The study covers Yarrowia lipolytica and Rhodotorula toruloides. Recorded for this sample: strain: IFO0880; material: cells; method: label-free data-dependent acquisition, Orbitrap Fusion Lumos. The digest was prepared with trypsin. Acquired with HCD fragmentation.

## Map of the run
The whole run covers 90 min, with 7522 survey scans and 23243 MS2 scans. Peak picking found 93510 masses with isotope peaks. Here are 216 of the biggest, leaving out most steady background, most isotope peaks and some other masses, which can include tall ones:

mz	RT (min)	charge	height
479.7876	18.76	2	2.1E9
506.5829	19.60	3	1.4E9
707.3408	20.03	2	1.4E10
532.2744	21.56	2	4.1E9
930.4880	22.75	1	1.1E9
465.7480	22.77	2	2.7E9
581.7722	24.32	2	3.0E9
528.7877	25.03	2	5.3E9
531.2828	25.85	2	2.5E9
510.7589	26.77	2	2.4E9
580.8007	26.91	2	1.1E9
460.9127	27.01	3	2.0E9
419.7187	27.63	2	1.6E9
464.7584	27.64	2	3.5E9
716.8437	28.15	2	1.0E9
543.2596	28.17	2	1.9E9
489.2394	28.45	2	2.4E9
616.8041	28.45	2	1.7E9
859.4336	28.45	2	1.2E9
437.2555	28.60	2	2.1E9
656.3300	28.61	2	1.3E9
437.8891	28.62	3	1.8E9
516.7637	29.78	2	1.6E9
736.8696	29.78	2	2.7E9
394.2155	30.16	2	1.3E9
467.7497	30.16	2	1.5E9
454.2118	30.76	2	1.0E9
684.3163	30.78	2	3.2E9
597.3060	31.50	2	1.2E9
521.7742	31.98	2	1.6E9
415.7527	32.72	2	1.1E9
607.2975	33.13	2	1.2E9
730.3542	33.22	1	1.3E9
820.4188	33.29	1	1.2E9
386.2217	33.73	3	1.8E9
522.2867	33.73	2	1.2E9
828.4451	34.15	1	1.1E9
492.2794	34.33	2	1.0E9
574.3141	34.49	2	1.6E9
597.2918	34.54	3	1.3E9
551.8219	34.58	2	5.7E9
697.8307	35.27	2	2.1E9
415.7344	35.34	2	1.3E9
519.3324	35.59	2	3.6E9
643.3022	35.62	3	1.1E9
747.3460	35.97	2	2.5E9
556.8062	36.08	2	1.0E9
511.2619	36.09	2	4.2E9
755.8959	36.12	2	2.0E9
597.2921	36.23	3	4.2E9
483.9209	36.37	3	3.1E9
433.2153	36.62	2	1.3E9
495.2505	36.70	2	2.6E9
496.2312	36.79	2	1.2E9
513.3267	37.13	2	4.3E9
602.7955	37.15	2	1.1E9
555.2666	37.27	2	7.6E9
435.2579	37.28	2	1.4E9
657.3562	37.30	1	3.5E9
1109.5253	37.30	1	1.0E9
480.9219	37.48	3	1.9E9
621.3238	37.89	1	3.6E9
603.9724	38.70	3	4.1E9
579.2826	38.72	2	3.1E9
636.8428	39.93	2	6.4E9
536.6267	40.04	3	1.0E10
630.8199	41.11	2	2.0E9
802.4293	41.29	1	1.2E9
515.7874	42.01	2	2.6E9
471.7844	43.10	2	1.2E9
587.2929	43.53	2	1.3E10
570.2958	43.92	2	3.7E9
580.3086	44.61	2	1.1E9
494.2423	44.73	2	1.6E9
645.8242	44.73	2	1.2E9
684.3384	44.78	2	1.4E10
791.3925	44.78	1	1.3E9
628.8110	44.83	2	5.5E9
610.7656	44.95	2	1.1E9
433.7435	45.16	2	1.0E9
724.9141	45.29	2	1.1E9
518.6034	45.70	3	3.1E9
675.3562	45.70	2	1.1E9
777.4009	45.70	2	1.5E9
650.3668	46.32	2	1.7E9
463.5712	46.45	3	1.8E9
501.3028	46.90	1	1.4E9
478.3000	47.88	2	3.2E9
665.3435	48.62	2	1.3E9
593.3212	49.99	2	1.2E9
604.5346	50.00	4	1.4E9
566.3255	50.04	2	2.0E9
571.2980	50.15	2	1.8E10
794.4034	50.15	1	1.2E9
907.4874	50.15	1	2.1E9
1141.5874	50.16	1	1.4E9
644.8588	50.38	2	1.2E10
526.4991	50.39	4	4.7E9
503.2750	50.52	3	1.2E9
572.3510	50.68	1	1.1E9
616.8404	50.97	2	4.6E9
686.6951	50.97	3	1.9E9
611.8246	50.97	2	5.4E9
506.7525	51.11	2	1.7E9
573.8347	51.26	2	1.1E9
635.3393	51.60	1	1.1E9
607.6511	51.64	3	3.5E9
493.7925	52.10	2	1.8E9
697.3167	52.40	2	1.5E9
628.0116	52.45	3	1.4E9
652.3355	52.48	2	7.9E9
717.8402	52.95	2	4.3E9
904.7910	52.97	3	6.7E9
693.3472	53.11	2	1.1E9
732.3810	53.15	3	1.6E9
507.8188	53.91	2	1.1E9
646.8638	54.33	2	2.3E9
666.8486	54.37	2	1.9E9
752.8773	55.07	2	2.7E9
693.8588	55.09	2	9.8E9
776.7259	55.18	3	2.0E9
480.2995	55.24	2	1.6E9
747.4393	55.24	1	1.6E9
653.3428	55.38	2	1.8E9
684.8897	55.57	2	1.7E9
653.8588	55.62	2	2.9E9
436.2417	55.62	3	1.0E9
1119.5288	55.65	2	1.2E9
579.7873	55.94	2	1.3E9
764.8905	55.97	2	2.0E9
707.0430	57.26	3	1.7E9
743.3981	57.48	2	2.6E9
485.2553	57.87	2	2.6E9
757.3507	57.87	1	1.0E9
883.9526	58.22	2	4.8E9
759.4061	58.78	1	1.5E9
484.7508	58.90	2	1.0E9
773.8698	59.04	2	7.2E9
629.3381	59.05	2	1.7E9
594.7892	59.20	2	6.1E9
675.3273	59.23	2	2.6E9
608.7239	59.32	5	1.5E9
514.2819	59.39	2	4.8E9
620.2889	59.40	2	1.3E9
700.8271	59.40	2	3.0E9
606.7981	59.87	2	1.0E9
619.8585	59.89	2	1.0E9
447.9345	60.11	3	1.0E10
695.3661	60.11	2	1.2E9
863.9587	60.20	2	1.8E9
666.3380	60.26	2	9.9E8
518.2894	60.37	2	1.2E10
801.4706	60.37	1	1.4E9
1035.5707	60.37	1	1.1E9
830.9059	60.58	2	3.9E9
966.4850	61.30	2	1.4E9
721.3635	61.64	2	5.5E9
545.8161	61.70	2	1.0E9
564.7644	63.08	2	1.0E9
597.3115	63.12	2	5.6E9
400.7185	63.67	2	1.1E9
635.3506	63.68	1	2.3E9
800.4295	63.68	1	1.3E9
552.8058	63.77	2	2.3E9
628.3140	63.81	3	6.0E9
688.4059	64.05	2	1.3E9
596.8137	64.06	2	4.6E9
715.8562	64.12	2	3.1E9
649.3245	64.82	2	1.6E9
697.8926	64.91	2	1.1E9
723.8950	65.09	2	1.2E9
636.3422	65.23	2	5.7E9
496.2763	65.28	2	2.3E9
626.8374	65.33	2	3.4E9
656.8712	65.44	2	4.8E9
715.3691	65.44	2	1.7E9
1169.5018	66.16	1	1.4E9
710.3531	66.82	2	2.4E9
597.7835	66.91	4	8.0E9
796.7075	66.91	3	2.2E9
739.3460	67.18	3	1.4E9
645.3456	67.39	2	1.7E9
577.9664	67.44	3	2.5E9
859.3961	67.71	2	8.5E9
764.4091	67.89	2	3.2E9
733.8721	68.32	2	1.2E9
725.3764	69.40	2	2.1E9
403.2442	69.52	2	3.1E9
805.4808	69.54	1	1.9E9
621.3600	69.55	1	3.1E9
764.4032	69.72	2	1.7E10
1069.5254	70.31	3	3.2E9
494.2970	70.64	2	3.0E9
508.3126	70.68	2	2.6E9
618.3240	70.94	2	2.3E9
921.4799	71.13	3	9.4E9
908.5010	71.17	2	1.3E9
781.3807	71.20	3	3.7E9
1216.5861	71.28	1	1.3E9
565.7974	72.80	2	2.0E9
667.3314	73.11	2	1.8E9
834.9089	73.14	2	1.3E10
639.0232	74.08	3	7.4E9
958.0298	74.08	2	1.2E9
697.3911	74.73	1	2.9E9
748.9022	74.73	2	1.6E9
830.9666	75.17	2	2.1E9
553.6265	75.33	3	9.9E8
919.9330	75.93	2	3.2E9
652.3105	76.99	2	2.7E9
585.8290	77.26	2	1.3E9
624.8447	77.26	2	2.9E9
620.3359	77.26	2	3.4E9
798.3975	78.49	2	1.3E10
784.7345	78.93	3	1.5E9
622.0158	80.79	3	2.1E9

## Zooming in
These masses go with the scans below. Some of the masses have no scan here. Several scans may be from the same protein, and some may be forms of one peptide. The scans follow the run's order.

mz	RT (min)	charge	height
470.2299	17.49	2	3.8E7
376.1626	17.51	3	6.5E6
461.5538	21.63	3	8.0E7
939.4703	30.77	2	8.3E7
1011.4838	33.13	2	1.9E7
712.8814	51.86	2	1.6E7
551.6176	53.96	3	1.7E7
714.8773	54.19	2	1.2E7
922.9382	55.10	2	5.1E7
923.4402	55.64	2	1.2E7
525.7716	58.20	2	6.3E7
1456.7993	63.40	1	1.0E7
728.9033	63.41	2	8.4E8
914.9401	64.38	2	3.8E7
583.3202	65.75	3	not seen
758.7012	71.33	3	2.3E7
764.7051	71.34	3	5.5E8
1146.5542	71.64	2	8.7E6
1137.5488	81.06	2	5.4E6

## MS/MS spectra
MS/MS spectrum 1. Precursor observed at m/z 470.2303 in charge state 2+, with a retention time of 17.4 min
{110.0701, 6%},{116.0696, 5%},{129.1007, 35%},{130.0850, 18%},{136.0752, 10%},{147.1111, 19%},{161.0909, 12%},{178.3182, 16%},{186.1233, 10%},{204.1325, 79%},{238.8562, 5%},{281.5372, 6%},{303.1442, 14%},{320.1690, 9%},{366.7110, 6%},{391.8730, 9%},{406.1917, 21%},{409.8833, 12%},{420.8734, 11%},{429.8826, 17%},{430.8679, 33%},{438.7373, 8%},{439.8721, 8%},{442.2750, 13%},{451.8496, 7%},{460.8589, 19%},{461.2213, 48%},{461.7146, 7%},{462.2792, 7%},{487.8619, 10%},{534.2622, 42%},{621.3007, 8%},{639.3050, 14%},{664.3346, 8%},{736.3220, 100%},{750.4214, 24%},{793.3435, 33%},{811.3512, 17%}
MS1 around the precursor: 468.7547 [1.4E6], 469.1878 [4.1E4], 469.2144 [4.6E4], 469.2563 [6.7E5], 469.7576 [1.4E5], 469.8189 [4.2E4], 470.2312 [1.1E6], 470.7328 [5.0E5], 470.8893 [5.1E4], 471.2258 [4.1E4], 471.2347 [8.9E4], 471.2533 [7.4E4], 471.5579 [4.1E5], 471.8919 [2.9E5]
Ions assigned:
y1 +K	147.1111
y2 +G	204.1325
y4 +SD	406.1917
b2 +YR	320.1690
b4 +VD	534.2622
b5 +S	621.3007
b6 +D	736.3220
b7 +G	793.3435
y1-H2O	129.1007
y1-NH3	130.0850
y2-H2O	186.1233
b2-NH3	303.1442
parent-H2O²⁺	461.2213
parent-NH3²⁺	461.7146
imm Y	136.0752
Top hit: YRVDSDGK (0.99)
Protein: BY PROTMAP: gi|472583611|gb|EMS21244.1| small subunit ribosomal protein S27Ae [Rhodosporidium toruloides NP11] gi|647396970|emb|CDR39730.1| RHTO0S04e08350g1_1 [Rhodosporidium toruloides] (FGENESH: predicted gene_1.339, A0A0K3C6J0)

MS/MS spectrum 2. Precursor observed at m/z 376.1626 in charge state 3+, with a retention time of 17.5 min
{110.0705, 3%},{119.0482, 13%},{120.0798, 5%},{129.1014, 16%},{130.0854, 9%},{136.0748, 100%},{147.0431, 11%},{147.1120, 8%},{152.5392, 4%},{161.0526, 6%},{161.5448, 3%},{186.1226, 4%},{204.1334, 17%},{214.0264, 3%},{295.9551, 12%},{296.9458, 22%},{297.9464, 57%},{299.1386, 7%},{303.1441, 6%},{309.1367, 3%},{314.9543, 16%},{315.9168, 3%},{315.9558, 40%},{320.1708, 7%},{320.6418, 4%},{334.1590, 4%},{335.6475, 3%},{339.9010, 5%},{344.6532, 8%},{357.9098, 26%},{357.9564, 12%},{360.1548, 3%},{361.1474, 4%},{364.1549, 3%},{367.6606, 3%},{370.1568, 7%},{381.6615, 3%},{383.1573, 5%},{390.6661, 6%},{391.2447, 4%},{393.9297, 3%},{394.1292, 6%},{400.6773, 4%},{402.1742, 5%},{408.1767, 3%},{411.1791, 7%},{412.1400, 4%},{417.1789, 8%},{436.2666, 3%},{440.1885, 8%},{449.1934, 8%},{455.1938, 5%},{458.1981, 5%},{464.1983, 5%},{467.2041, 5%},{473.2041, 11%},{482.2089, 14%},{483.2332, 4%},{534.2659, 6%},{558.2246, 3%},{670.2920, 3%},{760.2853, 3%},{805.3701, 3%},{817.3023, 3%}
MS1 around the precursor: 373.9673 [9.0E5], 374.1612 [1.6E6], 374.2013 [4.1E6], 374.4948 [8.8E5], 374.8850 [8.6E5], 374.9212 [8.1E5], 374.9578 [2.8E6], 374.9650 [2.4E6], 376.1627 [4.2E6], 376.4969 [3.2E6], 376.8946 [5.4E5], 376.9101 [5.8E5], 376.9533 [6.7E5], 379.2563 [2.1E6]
Ions assigned:
y1 +K	147.1120
y2 +G	204.1334
y7²⁺	400.6773
y8²⁺ +Y	482.2089
b3 +YYR	483.2332
b5²⁺ +VD(+23.96)	361.1474
y1-H2O	129.1014
y1-NH3	130.0854
y2-H2O	186.1226
y8-H2O²⁺	473.2041
a2	299.1386
parent-H2O³⁺	370.1568
internal YRVD(+23.96)	558.2246
imm Y	136.0748
Top hit: YYRVDSDGK with an aluminium ion in place of three protons (+23.958 Da); the site is not settled (0.75)
Protein: BY PROTMAP: gi|472583611|gb|EMS21244.1| small subunit ribosomal protein S27Ae [Rhodosporidium toruloides NP11] gi|647396970|emb|CDR39730.1| RHTO0S04e08350g1_1 [Rhodosporidium toruloides] (FGENESH: predicted gene_1.339, A0A0K3C6J0), if the peptide is right

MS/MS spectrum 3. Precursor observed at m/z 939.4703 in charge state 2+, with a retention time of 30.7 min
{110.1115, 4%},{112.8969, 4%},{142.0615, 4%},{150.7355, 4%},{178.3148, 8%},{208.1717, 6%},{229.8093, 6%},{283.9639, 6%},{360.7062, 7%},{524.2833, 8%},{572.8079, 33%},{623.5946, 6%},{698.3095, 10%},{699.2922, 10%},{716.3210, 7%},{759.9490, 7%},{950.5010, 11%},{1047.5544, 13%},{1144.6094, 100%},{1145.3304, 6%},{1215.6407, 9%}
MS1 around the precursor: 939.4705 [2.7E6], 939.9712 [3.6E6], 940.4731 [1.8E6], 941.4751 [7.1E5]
Ions assigned:
y10	950.5010
y11 +P	1047.5544
y11²⁺	524.2833
y12 +P	1144.6094
y12²⁺	572.8079
y13 +A	1215.6407
b8-H2O	716.3210
Top hit: ANTSSTTAPPPPAPAPSASR (0.60)
Protein: BY PROTMAP: gi|472581270|gb|EMS19014.1| protein phosphatase [Rhodosporidium toruloides NP11] gi|647399928|emb|CDR44912.1| RHTO0S10e03092g1_1 [Rhodosporidium toruloides] (FGENESH: predicted gene_6.273, A0A0K3CG44), if the peptide is right

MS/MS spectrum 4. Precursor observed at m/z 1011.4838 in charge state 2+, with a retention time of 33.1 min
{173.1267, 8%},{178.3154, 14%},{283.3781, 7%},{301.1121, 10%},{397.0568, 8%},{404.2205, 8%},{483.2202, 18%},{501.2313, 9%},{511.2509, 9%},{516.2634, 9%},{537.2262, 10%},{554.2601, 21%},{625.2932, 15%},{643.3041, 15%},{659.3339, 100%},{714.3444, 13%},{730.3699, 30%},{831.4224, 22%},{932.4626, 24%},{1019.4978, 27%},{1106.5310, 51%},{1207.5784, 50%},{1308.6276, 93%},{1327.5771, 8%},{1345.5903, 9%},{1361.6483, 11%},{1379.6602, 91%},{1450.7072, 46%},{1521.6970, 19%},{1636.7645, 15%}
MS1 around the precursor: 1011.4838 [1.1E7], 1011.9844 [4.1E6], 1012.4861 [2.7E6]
Ions assigned:
y4	404.2205
y7 +PTG	659.3339
y8 +A	730.3699
y9 +T	831.4224
y10 +T	932.4626
y11 +S	1019.4978
y12 +S	1106.5310
y13 +T	1207.5784
y14 +T	1308.6276
y15 +A	1379.6602
y16 +A	1450.7072
y18 +DA	1636.7645
b6	501.2313
b8 +AA	643.3041
b9 +A	714.3444
y15-H2O	1361.6483
b6-H2O	483.2202
b7-H2O	554.2601
b8-H2O	625.2932
a2	173.1267
internal GGAD	301.1121
Top hit: SLGGADAAATTSSTTAPTGDAAK (0.99)
Protein: BY PROTMAP: gi|472581270|gb|EMS19014.1| protein phosphatase [Rhodosporidium toruloides NP11] gi|647399928|emb|CDR44912.1| RHTO0S10e03092g1_1 [Rhodosporidium toruloides] (FGENESH: predicted gene_6.273, A0A0K3CG44)

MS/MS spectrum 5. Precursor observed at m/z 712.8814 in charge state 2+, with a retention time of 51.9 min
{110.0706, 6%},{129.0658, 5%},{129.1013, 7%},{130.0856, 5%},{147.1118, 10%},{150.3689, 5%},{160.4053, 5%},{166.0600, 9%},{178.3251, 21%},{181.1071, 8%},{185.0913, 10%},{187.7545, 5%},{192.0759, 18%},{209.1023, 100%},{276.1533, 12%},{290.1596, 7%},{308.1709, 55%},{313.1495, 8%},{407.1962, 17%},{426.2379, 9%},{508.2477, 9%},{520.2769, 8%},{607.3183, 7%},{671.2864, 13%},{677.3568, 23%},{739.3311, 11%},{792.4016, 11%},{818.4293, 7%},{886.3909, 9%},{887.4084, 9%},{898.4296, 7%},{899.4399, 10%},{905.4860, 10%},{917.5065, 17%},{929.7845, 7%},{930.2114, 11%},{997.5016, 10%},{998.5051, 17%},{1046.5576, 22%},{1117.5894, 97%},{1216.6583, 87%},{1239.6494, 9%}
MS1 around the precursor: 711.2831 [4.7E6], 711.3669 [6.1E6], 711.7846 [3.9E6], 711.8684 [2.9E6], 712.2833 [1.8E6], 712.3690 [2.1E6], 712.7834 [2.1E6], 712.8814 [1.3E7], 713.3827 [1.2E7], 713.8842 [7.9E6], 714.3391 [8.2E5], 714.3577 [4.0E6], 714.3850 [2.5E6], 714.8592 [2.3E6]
Ions assigned:
y1 +K	147.1118
y2 +E	276.1533
y3 +M	407.1962
y4 +L	520.2769
y7 +NAL	818.4293
y8 +V	917.5065
y9 +E	1046.5576
y10 +A	1117.5894
y11 +V	1216.6583
y12²⁺ +H	677.3568
b2 +AH	209.1023
b3 +V	308.1709
b5 +AE	508.2477
b6 +V	607.3183
b8 +NA	792.4016
b9 +L	905.4860
y1-H2O	129.1013
y1-NH3	130.0856
b3-H2O	290.1596
a2	181.1071
imm H	110.0706
Top hit: AHVAEVNALLMEK (0.99)
Protein: HOOK protein-domain containing protein (AAT19DRAFT_13852, A0A2T0A9Y9)

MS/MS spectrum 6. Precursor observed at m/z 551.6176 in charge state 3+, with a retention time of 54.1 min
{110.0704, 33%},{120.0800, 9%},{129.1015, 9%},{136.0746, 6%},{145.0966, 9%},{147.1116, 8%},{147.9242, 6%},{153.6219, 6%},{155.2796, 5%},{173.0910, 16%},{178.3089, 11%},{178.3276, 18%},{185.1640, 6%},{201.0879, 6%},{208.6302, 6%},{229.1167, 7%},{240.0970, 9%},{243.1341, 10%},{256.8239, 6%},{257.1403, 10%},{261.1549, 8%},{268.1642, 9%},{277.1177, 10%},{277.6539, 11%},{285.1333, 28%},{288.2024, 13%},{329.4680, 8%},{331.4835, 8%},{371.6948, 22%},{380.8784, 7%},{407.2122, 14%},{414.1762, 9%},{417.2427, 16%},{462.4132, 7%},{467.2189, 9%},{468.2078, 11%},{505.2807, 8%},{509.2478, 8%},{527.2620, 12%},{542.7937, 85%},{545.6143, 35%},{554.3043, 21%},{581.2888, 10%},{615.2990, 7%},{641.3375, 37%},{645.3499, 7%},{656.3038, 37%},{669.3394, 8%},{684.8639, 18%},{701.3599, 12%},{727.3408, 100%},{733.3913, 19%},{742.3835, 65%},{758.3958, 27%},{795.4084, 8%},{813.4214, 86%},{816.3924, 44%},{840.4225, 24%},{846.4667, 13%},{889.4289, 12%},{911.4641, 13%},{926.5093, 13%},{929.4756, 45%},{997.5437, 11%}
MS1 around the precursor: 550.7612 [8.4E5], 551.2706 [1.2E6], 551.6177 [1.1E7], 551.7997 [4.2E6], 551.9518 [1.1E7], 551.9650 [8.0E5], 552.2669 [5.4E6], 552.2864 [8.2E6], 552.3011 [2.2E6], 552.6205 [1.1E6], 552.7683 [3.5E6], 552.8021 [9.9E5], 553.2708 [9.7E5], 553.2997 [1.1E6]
Ions assigned:
y2 +IR	288.2024
y3 +E	417.2427
y4 +H	554.3043
y4²⁺	277.6539
y5 +S	641.3375
y6 +T	742.3835
y6²⁺	371.6948
y7 +A	813.4214
y7²⁺	407.2122
y8 +I	926.5093
y9 +A	997.5437
y12²⁺ +ELE	684.8639
y13²⁺ +F	758.3958
b2 +HF	285.1333
b3 +E	414.1762
b4 +L	527.2620
b5 +E	656.3038
b6 +A	727.3408
b7 +I	840.4225
b8 +A	911.4641
y7-H2O	795.4084
b4-H2O	509.2478
a2	257.1403
parent-H2O³⁺	545.6143
internal AT-CO	145.0966
internal AT	173.0910
internal EA	201.0879
internal EL	243.1341
internal FE	277.1177
imm H	110.0704
imm F	120.0800
Top hit: HFELEAIATSHEIR (0.99)
Protein: BY PROTMAP: gi|472581913|gb|EMS19621.1| zinc finger, HIT-type protein [Rhodosporidium toruloides NP11] gi|647394958|emb|CDR36194.1| RHTO0S01e16314g1_1 [Rhodosporidium toruloides] (FGENESH: predicted gene_1.746, A0A0K3C8S2)

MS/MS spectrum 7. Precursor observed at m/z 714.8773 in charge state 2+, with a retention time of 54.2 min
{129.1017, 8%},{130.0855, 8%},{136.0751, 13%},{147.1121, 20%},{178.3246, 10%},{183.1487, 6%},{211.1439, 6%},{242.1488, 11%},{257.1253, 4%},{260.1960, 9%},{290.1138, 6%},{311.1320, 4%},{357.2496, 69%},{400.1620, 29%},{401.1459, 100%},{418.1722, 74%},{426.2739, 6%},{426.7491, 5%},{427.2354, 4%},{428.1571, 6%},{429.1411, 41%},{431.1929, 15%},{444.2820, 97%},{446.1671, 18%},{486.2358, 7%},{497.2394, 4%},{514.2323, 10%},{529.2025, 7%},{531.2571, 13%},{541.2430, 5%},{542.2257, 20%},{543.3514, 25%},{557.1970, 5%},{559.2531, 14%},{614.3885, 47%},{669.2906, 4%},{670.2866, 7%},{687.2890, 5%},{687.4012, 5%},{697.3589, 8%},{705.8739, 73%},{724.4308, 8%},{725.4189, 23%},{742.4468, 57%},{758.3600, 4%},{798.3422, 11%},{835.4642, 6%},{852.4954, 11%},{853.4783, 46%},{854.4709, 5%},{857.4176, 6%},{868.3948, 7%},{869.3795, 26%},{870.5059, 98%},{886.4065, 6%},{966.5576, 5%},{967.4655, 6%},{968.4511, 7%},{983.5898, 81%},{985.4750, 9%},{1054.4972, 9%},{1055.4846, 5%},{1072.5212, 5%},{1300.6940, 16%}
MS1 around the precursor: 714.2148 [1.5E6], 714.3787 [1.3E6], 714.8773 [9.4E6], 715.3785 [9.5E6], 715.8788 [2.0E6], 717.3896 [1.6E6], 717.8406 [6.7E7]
Ions assigned: none
Top hit: no reliable match

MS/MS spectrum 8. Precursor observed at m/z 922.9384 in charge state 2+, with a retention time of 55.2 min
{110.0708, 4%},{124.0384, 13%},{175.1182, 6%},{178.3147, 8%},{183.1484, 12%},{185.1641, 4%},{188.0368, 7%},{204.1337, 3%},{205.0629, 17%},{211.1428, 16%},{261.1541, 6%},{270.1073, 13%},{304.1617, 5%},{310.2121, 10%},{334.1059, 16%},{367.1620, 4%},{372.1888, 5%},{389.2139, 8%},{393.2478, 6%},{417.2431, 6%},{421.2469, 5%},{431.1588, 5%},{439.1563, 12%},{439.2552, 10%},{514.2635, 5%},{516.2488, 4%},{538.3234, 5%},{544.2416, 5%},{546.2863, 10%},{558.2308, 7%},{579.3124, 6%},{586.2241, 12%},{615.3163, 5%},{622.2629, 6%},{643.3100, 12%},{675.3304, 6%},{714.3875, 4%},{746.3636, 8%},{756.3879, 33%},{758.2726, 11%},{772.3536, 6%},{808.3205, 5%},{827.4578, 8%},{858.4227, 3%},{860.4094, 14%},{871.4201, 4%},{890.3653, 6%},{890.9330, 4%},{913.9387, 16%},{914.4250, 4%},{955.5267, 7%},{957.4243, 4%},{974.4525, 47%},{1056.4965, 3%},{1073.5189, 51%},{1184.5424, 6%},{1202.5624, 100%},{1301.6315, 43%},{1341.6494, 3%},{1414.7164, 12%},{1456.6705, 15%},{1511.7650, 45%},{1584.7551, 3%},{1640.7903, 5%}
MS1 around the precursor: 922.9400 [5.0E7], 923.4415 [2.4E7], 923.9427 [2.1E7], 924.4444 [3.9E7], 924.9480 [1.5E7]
Ions assigned:
y1 +R	175.1182
y2 +E	304.1617
y3 +L	417.2431
y4 +E	546.2863
y5 +E	675.3304
y6 +A	746.3636
y7 +N	860.4094
y8 +N	974.4525
y9 +V	1073.5189
y10 +E	1202.5624
y11 +V	1301.6315
y12 +L	1414.7164
y13 +P	1511.7650
y13²⁺	756.3879
b2 +GM(+15.99)	205.0629
b3 +E	334.1059
b4 +P	431.1588
b5 +L	544.2416
b6 +V	643.3100
b7 +E	772.3536
b8 +V	871.4201
y8-NH3	957.4243
y9-NH3	1056.4965
y10-H2O	1184.5424
b3-CH4SO	270.1073
b4-CH4SO	367.1620
b6-CH4SO	579.3124
a5	516.2488
a6	615.3163
parent-CH4SO²⁺	890.9330
parent-H2O²⁺	913.9387
parent-NH3²⁺	914.4250
internal PL-CO	183.1484
internal PL	211.1428
internal PLV	310.2121
internal EPLV	439.2552
internal PLVEV	538.3234
Top hit: GM(+15.99)EPLVEVNNAEELER (0.99)
Protein: Anthranilate synthase component 2 (FGENESH: predicted gene_9.261, A0A0K3CH60)

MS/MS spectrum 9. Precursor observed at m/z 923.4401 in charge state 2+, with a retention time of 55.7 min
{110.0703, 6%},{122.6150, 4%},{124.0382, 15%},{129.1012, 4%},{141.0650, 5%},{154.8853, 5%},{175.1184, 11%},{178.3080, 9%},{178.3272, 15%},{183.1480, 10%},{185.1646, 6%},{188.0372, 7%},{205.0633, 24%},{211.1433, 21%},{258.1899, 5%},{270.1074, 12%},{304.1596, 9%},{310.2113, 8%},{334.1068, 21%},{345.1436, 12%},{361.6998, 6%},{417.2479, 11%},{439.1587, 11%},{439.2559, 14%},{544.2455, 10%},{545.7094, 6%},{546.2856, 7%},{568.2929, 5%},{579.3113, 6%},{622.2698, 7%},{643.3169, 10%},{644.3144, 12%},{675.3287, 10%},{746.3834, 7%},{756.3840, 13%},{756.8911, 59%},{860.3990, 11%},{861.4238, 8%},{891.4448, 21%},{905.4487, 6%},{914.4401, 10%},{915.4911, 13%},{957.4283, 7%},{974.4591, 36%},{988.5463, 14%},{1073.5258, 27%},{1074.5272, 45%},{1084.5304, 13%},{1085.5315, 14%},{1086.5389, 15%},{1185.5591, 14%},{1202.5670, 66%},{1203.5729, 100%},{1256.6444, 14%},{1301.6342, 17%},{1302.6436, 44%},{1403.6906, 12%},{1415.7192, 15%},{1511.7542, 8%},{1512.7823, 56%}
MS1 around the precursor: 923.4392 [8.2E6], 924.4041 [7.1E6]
Ions assigned:
y1 +R	175.1184
y2 +E	304.1596
y3 +L	417.2479
y4 +E	546.2856
y5 +E	675.3287
y7 +NA	860.3990
y8 +N	974.4591
y9 +V	1073.5258
y10 +E	1202.5670
y11 +V	1301.6342
y13 +PL	1511.7542
y13²⁺	756.3840
b2 +GM(+15.99)	205.0633
b3 +E	334.1068
b5 +PL	544.2455
b6 +V	643.3169
y8-NH3	957.4283
y10-NH3	1185.5591
b2-CH4SO	141.0650
b3-CH4SO	270.1074
b6-CH4SO	579.3113
parent-NH3²⁺	914.4401
internal PLV	310.2113
internal EPLV	439.2559
b6 iso1	644.3144
y13²⁺ iso1	756.8911
y9 iso1	1074.5272
y10 iso1	1203.5729
y11 iso1	1302.6436
Top hit: GM(+15.99)EPLVEVNNAEELER via the M+1 peak (0.99)
Protein: Anthranilate synthase component 2 (FGENESH: predicted gene_9.261, A0A0K3CH60)

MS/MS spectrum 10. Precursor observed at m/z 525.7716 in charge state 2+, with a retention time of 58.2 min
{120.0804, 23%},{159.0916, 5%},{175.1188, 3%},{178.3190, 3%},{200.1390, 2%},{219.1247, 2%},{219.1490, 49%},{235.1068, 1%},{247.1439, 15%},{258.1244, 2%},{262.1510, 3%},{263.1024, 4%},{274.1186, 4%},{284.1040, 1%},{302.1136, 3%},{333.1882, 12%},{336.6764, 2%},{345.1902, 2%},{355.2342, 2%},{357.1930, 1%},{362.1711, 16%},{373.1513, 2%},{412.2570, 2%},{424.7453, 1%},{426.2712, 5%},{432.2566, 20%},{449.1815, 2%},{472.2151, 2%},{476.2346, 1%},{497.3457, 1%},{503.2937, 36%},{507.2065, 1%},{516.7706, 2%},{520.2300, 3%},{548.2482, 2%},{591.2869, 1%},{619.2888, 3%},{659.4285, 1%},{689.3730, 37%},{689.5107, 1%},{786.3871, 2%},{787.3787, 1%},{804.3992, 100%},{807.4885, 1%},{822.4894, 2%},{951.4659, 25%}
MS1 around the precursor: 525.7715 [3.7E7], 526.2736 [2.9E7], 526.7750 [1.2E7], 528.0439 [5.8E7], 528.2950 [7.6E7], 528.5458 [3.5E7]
Ions assigned:
y1 +R	175.1188
y2 +S	262.1510
y3 +A	333.1882
y4 +V	432.2566
y5 +A	503.2937
y6 +W	689.3730
y6²⁺	345.1902
y7 +D	804.3992
y8 +F	951.4659
y8²⁺	476.2346
b2 +VF	247.1439
b3 +D	362.1711
b4 +W	548.2482
b5 +A	619.2888
y6-NH3²⁺	336.6764
y7-H2O	786.3871
y7-NH3	787.3787
a2	219.1490
parent-H2O²⁺	516.7706
internal FD-CO	235.1068
internal WA	258.1244
internal FD	263.1024
internal DW-CO	274.1186
internal DW	302.1136
internal WAV	357.1930
internal DWA	373.1513
internal FDW	449.1815
imm F	120.0804
imm W	159.0916
Top hit: VFDWAVASR (0.99)
Protein: Anthranilate synthase component 2 (FGENESH: predicted gene_9.261, A0A0K3CH60)

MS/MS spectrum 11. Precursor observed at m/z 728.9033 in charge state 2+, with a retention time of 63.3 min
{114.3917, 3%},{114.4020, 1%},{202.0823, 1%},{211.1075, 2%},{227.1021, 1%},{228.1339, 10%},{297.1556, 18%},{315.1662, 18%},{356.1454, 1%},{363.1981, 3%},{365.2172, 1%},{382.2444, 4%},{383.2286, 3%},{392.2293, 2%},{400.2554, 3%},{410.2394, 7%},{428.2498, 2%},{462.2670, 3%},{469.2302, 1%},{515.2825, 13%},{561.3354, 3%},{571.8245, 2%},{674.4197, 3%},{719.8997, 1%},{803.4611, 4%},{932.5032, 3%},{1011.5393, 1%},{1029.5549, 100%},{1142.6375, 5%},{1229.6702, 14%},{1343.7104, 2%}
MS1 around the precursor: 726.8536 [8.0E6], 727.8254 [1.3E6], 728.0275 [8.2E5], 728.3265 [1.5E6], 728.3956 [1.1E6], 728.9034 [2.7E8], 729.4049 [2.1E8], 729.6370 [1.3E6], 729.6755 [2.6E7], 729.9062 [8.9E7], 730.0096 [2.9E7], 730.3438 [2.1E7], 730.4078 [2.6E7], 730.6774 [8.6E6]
Ions assigned:
y3 +TSR	363.1981
y4 +V	462.2670
y5 +V	561.3354
y6 +L	674.4197
y7 +E	803.4611
y8 +E	932.5032
y9 +P	1029.5549
y9²⁺	515.2825
y10 +L	1142.6375
y10²⁺	571.8245
y11 +S	1229.6702
y12 +N	1343.7104
b2 +IN	228.1339
b3 +S	315.1662
b4 +L	428.2498
y9-H2O	1011.5393
b2-NH3	211.1075
b3-H2O	297.1556
b4-H2O	410.2394
a4	400.2554
parent-H2O²⁺	719.8997
internal NS	202.0823
internal PE	227.1021
internal PEE	356.1454
internal LPEE	469.2302
Top hit: INSLPEELVVTSR (0.99)
Protein: Anthranilate synthase component 2 (FGENESH: predicted gene_9.261, A0A0K3CH60)

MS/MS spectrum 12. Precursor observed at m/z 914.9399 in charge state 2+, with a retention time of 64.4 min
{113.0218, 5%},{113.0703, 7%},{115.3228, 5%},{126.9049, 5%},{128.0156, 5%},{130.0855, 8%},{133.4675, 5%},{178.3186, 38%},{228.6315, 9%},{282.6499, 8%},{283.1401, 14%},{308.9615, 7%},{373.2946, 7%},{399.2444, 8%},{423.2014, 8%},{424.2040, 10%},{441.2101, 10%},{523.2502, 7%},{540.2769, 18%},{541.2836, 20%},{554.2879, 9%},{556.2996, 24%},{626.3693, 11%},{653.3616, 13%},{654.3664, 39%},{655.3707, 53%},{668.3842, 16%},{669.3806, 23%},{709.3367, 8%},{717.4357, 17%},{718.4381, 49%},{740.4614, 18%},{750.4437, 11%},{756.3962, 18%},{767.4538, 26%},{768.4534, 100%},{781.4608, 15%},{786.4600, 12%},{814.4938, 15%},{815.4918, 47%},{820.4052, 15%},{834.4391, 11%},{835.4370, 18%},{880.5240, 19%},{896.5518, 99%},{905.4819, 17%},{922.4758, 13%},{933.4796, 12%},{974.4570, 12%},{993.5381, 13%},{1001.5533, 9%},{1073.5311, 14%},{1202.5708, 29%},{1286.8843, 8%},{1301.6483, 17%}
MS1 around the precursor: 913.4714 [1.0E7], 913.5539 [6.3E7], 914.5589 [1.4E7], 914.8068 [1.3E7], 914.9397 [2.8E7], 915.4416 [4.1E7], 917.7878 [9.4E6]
Against scan 8, this peptide measures about 16.00 Da lighter. The peaks in common include that scan's y8, y9, y10, y11 and y13²⁺.
Ions assigned:
y8	974.4570
y9 +V	1073.5311
y10 +E	1202.5708
y11 +V	1301.6483
y13²⁺ +PL	756.3962
y3-H2O	399.2444
Top hit: GMEPLVEVNNAEELER (0.90)
Protein: Anthranilate synthase component 2 (FGENESH: predicted gene_9.261, A0A0K3CH60)

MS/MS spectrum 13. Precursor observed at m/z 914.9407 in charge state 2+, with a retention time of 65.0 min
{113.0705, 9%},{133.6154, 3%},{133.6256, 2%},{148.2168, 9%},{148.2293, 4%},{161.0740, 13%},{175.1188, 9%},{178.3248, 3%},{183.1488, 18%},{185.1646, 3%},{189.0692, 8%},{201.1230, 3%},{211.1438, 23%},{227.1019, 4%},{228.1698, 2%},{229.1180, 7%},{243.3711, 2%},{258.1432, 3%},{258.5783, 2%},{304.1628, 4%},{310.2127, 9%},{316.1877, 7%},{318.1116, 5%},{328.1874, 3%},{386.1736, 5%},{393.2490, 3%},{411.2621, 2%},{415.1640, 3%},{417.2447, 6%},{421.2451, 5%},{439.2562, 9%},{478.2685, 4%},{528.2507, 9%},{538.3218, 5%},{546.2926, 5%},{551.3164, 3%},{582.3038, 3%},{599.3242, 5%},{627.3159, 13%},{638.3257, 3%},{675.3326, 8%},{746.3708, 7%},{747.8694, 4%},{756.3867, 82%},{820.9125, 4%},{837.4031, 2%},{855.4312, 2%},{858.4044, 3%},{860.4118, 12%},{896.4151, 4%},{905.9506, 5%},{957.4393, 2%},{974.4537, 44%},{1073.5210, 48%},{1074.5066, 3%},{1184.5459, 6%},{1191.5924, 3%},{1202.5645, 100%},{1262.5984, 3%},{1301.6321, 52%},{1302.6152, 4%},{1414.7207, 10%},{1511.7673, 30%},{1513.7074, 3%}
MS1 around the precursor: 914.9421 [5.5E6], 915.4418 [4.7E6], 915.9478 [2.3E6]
Same precursor as scan 12. Shared peaks include scan 12's y8, y9, y10, y11 and y13²⁺.
Ions assigned:
y1 +R	175.1188
y2 +E	304.1628
y3 +L	417.2447
y4 +E	546.2926
y5 +E	675.3326
y6 +A	746.3708
y7 +N	860.4118
y8 +N	974.4537
y9 +V	1073.5210
y10 +E	1202.5645
y11 +V	1301.6321
y12 +L	1414.7207
y13 +P	1511.7673
y13²⁺	756.3867
y14²⁺ +E	820.9125
b2 +GM	189.0692
b3 +E	318.1116
b4 +P	415.1640
b5 +L	528.2507
b6 +V	627.3159
b8 +EV	855.4312
y10-H2O	1184.5459
y13-NH3²⁺	747.8694
a2	161.0740
a6	599.3242
internal PL-CO	183.1488
internal VE-CO	201.1230
internal PL	211.1438
internal EP	227.1019
internal VE	229.1180
internal PLV	310.2127
internal VEV	328.1874
internal EPLV	439.2562
internal PLVEV	538.3218
Top hit: GMEPLVEVNNAEELER (0.99)
Protein: Anthranilate synthase component 2 (FGENESH: predicted gene_9.261, A0A0K3CH60)

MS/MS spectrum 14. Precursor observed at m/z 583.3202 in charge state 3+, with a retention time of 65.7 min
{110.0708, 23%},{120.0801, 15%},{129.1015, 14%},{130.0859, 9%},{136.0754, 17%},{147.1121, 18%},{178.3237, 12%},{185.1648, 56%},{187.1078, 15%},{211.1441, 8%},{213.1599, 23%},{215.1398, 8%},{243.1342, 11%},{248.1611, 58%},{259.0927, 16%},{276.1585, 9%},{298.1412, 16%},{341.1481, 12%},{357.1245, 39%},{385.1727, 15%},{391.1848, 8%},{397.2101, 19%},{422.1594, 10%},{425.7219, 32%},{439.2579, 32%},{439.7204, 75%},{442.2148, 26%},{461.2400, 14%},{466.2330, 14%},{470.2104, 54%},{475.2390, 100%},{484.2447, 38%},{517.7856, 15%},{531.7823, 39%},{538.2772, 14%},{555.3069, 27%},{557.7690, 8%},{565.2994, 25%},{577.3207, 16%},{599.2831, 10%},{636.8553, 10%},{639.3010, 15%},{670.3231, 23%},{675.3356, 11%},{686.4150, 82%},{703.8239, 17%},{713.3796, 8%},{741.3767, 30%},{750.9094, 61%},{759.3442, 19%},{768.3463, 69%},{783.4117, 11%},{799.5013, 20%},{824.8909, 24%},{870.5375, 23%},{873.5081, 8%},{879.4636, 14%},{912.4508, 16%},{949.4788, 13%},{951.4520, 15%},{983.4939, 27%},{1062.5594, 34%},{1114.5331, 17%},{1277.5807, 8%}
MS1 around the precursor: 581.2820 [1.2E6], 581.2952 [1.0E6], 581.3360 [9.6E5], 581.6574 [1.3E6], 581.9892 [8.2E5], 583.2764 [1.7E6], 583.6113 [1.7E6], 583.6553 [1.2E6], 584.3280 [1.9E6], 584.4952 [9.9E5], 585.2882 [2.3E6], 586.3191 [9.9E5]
Ions assigned:
y1 +K	147.1121
y2 +T	248.1611
y6	686.4150
y7 +L	799.5013
y8 +A	870.5375
b7	741.3767
b8²⁺ +H	439.7204
b9 +A	949.4788
b9²⁺	475.2390
b10 +L	1062.5594
b10²⁺	531.7823
b12²⁺ +PL	636.8553
b14²⁺ +LD	750.9094
y1-NH3	130.0859
b9-H2O²⁺	466.2330
a7	713.3796
parent-H2O³⁺	577.3207
internal LP	211.1441
internal PLLD	439.2579
imm H	110.0708
imm F	120.0801
Top hit: EAT(-18.01)RPGFHALPLLDTK (0.25) or E(-18.01)ATRPGFHALPLLDTK (0.10)
Same sequence; the site is what is uncertain.
Protein: Anthranilate synthase component 2 (FGENESH: predicted gene_9.261, A0A0K3CH60), if the peptide is right

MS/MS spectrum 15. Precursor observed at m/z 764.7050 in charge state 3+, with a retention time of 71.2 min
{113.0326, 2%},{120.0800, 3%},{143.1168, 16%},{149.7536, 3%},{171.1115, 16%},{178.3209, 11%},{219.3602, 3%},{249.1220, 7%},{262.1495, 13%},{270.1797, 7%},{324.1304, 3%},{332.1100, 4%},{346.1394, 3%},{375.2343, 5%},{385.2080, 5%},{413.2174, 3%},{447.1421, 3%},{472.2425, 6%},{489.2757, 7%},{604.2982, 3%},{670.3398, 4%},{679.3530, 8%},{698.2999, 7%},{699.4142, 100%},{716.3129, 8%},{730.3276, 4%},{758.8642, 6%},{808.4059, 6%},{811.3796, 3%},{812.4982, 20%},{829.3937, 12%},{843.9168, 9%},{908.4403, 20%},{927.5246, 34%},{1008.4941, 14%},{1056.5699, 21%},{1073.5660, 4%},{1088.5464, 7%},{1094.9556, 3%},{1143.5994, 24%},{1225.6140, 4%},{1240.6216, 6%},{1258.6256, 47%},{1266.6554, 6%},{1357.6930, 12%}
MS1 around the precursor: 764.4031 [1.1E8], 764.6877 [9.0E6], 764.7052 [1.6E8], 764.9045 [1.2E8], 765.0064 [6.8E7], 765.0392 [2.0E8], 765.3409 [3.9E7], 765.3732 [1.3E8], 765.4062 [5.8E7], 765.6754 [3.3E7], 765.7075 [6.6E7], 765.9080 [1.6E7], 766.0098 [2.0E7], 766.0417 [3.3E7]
Ions assigned:
y10	1088.5464
y11 +H	1225.6140
y13²⁺ +QY	758.8642
y14²⁺ +V	808.4059
y15²⁺ +A	843.9168
y16²⁺ +E	908.4403
y18²⁺ +SI	1008.4941
y11-H2O²⁺	604.2982
b3-H2O	346.1394
a2	249.1220
imm F	120.0800
Top hit: EFSIEAVQYHPESILSEEGK (0.90)
Protein: Anthranilate synthase component 2 (FGENESH: predicted gene_9.261, A0A0K3CH60)
Probably co-isolated: GIVDSEDLPLNISR [z=2] - b2 171.1115, y2 262.1495, b3 270.1797, y3 375.2343, b4 385.2080, b5 472.2425, y4 489.2757, y6 699.4142, b7 716.3129, y7 812.4982, b8 829.3937, y8 927.5246, y9 1056.5699, y10 1143.5994, y11 1258.6256, b12 1266.6554, y12 1357.6930

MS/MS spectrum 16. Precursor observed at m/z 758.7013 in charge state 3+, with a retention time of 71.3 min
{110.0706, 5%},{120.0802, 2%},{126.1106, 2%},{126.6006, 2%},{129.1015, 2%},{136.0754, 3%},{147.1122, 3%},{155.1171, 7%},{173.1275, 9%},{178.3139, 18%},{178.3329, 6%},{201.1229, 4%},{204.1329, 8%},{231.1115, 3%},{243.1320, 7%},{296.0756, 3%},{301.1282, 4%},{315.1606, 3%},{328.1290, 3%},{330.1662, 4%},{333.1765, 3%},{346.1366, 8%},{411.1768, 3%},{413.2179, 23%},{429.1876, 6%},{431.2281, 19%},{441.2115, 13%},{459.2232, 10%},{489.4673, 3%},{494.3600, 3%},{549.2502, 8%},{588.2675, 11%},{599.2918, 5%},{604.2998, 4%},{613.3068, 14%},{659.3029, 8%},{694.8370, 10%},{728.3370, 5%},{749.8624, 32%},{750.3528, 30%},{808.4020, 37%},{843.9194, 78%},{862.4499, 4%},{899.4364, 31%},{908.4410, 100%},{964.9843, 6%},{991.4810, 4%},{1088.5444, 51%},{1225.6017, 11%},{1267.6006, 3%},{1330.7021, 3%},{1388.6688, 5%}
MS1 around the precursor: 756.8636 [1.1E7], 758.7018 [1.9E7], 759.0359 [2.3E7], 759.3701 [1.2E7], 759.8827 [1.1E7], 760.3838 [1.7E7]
Relative to scan 15, this peptide measures about 18.01 Da lighter. Shared peaks include that scan's y10, y11, y14²⁺, y15²⁺ and y16²⁺.
Ions assigned:
y1 +K	147.1122
y2 +G	204.1329
y3 +E	333.1765
y5 +SE	549.2502
y8 +SIL	862.4499
y10 +PE	1088.5444
y11 +H	1225.6017
y11²⁺	613.3068
y12 +Y	1388.6688
y12²⁺	694.8370
y14²⁺ +VQ	808.4020
y15²⁺ +A	843.9194
y16²⁺ +E	908.4410
y17²⁺ +I	964.9843
b3 +(-18.01)-EFS	346.1366
b4 +I	459.2232
b5 +E	588.2675
b6 +A	659.3029
y1-H2O	129.1015
y11-H2O²⁺	604.2998
y13-H2O²⁺	749.8624
y16-H2O²⁺	899.4364
b3-H2O	328.1290
b4-H2O	441.2115
a2	231.1115
a4	431.2281
internal SI-CO	173.1275
internal SI	201.1229
internal IE	243.1320
internal YH	301.1282
internal SIE	330.1662
internal QYH	429.1876
imm H	110.0706
imm F	120.0802
imm Y	136.0754
Top hit: (-18.01)-EFSIEAVQYHPESILSEEGK (0.70)
Protein: Anthranilate synthase component 2 (FGENESH: predicted gene_9.261, A0A0K3CH60), if the peptide is right

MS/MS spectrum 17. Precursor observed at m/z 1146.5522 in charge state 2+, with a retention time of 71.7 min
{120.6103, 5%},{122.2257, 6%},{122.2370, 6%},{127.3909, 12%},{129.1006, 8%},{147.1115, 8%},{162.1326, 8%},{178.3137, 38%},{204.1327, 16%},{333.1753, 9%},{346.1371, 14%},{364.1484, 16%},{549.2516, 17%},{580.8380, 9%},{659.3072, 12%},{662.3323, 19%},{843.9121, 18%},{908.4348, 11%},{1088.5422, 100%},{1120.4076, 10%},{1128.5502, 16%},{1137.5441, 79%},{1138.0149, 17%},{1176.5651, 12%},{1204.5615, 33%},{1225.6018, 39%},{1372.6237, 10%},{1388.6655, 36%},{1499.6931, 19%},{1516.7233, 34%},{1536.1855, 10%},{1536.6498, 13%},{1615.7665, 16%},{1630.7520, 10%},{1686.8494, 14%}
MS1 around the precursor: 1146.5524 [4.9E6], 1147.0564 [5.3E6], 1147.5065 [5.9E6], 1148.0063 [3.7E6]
Same neutral mass as scan 15, in a different charge state and at about the same time. Recurring here: that scan's y10, y11, y15²⁺ and y16²⁺.
Ions assigned:
y1 +K	147.1115
y2 +G	204.1327
y3 +E	333.1753
y5 +SE	549.2516
y6 +L	662.3323
y10	1088.5422
y11 +H	1225.6018
y12 +Y	1388.6655
y13 +Q	1516.7233
y14 +V	1615.7665
y15 +A	1686.8494
y15²⁺	843.9121
y16²⁺ +E	908.4348
b3 +EFS	364.1484
b10	1204.5615
b14	1630.7520
y1-H2O	129.1006
b3-H2O	346.1371
b6-H2O	659.3072
b13-H2O	1499.6931
a10	1176.5651
parent-H2O²⁺	1137.5441
Top hit: EFSIEAVQYHPESILSEEGK (0.99)
Protein: Anthranilate synthase component 2 (FGENESH: predicted gene_9.261, A0A0K3CH60)

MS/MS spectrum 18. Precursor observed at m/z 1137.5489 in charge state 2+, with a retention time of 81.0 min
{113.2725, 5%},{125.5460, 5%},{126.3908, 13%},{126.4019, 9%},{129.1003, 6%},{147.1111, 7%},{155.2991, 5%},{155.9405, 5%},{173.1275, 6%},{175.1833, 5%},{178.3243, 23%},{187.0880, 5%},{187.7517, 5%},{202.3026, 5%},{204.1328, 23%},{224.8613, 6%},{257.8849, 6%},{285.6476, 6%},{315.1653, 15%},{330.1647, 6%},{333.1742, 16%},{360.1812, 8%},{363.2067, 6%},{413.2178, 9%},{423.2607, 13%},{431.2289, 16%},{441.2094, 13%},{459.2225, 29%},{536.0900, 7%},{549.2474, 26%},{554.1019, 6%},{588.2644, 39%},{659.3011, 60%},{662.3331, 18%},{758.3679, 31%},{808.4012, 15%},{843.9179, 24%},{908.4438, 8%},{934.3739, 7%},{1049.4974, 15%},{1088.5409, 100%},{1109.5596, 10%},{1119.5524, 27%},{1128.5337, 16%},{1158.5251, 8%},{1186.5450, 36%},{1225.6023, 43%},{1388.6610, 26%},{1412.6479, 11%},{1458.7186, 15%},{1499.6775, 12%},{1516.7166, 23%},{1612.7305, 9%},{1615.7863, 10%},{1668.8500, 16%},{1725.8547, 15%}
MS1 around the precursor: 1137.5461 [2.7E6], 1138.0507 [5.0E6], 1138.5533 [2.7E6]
Relative to scan 17, this peptide measures about 18.01 Da lighter. Recurring here: scan 17's y6, y10, y11, y12, y13, y14, y15²⁺ and y16²⁺. Shifted by that mass: that scan's b10 to 1186.5450.
Ions assigned:
y1 +K	147.1111
y2 +G	204.1328
y3 +E	333.1742
y5 +SE	549.2474
y6 +L	662.3331
y10	1088.5409
y11 +H	1225.6023
y12 +Y	1388.6610
y13 +Q	1516.7166
y14 +V	1615.7863
y14²⁺	808.4012
y15²⁺ +A	843.9179
y16²⁺ +E	908.4438
b4	459.2225
b5 +E	588.2644
b6 +A	659.3011
b7 +V	758.3679
b9 +QY	1049.4974
b10 +H	1186.5450
b12 +PE	1412.6479
b13 +S	1499.6775
b15 +IL	1725.8547
y1-H2O	129.1003
y3-H2O	315.1653
b4-H2O	441.2094
a4	431.2289
parent-H2O²⁺	1128.5337
internal SIE	330.1647
Top hit: (-18.01)-EFSIEAVQYHPESILSEEGK (0.75)
Protein: Anthranilate synthase component 2 (FGENESH: predicted gene_9.261, A0A0K3CH60), if the peptide is right

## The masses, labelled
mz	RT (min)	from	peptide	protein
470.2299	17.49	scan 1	YRVDSDGK	BY PROTMAP: gi|472583611|gb|EMS21244.1| small subunit ribosomal protein S27Ae [Rhodosporidium toruloides NP11] gi|647396970|emb|CDR39730.1| RHTO0S04e08350g1_1 [Rhodosporidium toruloides] (A0A0K3C6J0)
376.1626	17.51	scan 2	YYRVDSDGK and an aluminium ion in place of three protons (+23.958 Da), position not fixed by the fragments (uncertain)	BY PROTMAP: gi|472583611|gb|EMS21244.1| small subunit ribosomal protein S27Ae [Rhodosporidium toruloides NP11] gi|647396970|emb|CDR39730.1| RHTO0S04e08350g1_1 [Rhodosporidium toruloides] (A0A0K3C6J0), if the peptide is right
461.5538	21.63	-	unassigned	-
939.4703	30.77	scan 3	ANTSSTTAPPPPAPAPSASR (uncertain)	BY PROTMAP: gi|472581270|gb|EMS19014.1| protein phosphatase [Rhodosporidium toruloides NP11] gi|647399928|emb|CDR44912.1| RHTO0S10e03092g1_1 [Rhodosporidium toruloides] (A0A0K3CG44), if the peptide is right
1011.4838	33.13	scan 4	SLGGADAAATTSSTTAPTGDAAK	BY PROTMAP: gi|472581270|gb|EMS19014.1| protein phosphatase [Rhodosporidium toruloides NP11] gi|647399928|emb|CDR44912.1| RHTO0S10e03092g1_1 [Rhodosporidium toruloides] (A0A0K3CG44)
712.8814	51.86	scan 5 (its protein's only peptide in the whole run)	AHVAEVNALLMEK	HOOK protein-domain containing protein (A0A2T0A9Y9) (rests on one peptide)
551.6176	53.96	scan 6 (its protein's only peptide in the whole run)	HFELEAIATSHEIR	BY PROTMAP: gi|472581913|gb|EMS19621.1| zinc finger, HIT-type protein [Rhodosporidium toruloides NP11] gi|647394958|emb|CDR36194.1| RHTO0S01e16314g1_1 [Rhodosporidium toruloides] (A0A0K3C8S2) (rests on one peptide)
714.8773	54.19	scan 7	unassigned	-
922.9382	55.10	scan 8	GM(+15.99)EPLVEVNNAEELER	Anthranilate synthase component 2 (A0A0K3CH60)
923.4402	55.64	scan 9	GM(+15.99)EPLVEVNNAEELER via the M+1 peak	Anthranilate synthase component 2 (A0A0K3CH60)
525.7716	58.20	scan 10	VFDWAVASR	Anthranilate synthase component 2 (A0A0K3CH60)
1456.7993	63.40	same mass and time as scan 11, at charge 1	INSLPEELVVTSR	Anthranilate synthase component 2 (A0A0K3CH60)
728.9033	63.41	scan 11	INSLPEELVVTSR	Anthranilate synthase component 2 (A0A0K3CH60)
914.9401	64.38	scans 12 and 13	GMEPLVEVNNAEELER	Anthranilate synthase component 2 (A0A0K3CH60)
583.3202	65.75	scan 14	EAT(-18.01)RPGFHALPLLDTK (only a guess)	Anthranilate synthase component 2 (A0A0K3CH60), if the peptide is right
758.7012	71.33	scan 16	(-18.01)-EFSIEAVQYHPESILSEEGK (uncertain)	Anthranilate synthase component 2 (A0A0K3CH60), if the peptide is right
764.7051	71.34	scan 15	EFSIEAVQYHPESILSEEGK	Anthranilate synthase component 2 (A0A0K3CH60)
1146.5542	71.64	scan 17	EFSIEAVQYHPESILSEEGK	Anthranilate synthase component 2 (A0A0K3CH60)
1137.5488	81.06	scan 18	(-18.01)-EFSIEAVQYHPESILSEEGK (uncertain)	Anthranilate synthase component 2 (A0A0K3CH60), if the peptide is right

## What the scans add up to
- Scans 8, 9, 10, 11, 12, 13, 15 and 17: 4 peptides of Anthranilate synthase component 2 (FGENESH: predicted gene_9.261, A0A0K3CH60). These scans cover residues 172-184, 197-216, 441-456 and 768-776 of its 841 residues. Scans 14, 16 and 18 may belong here too.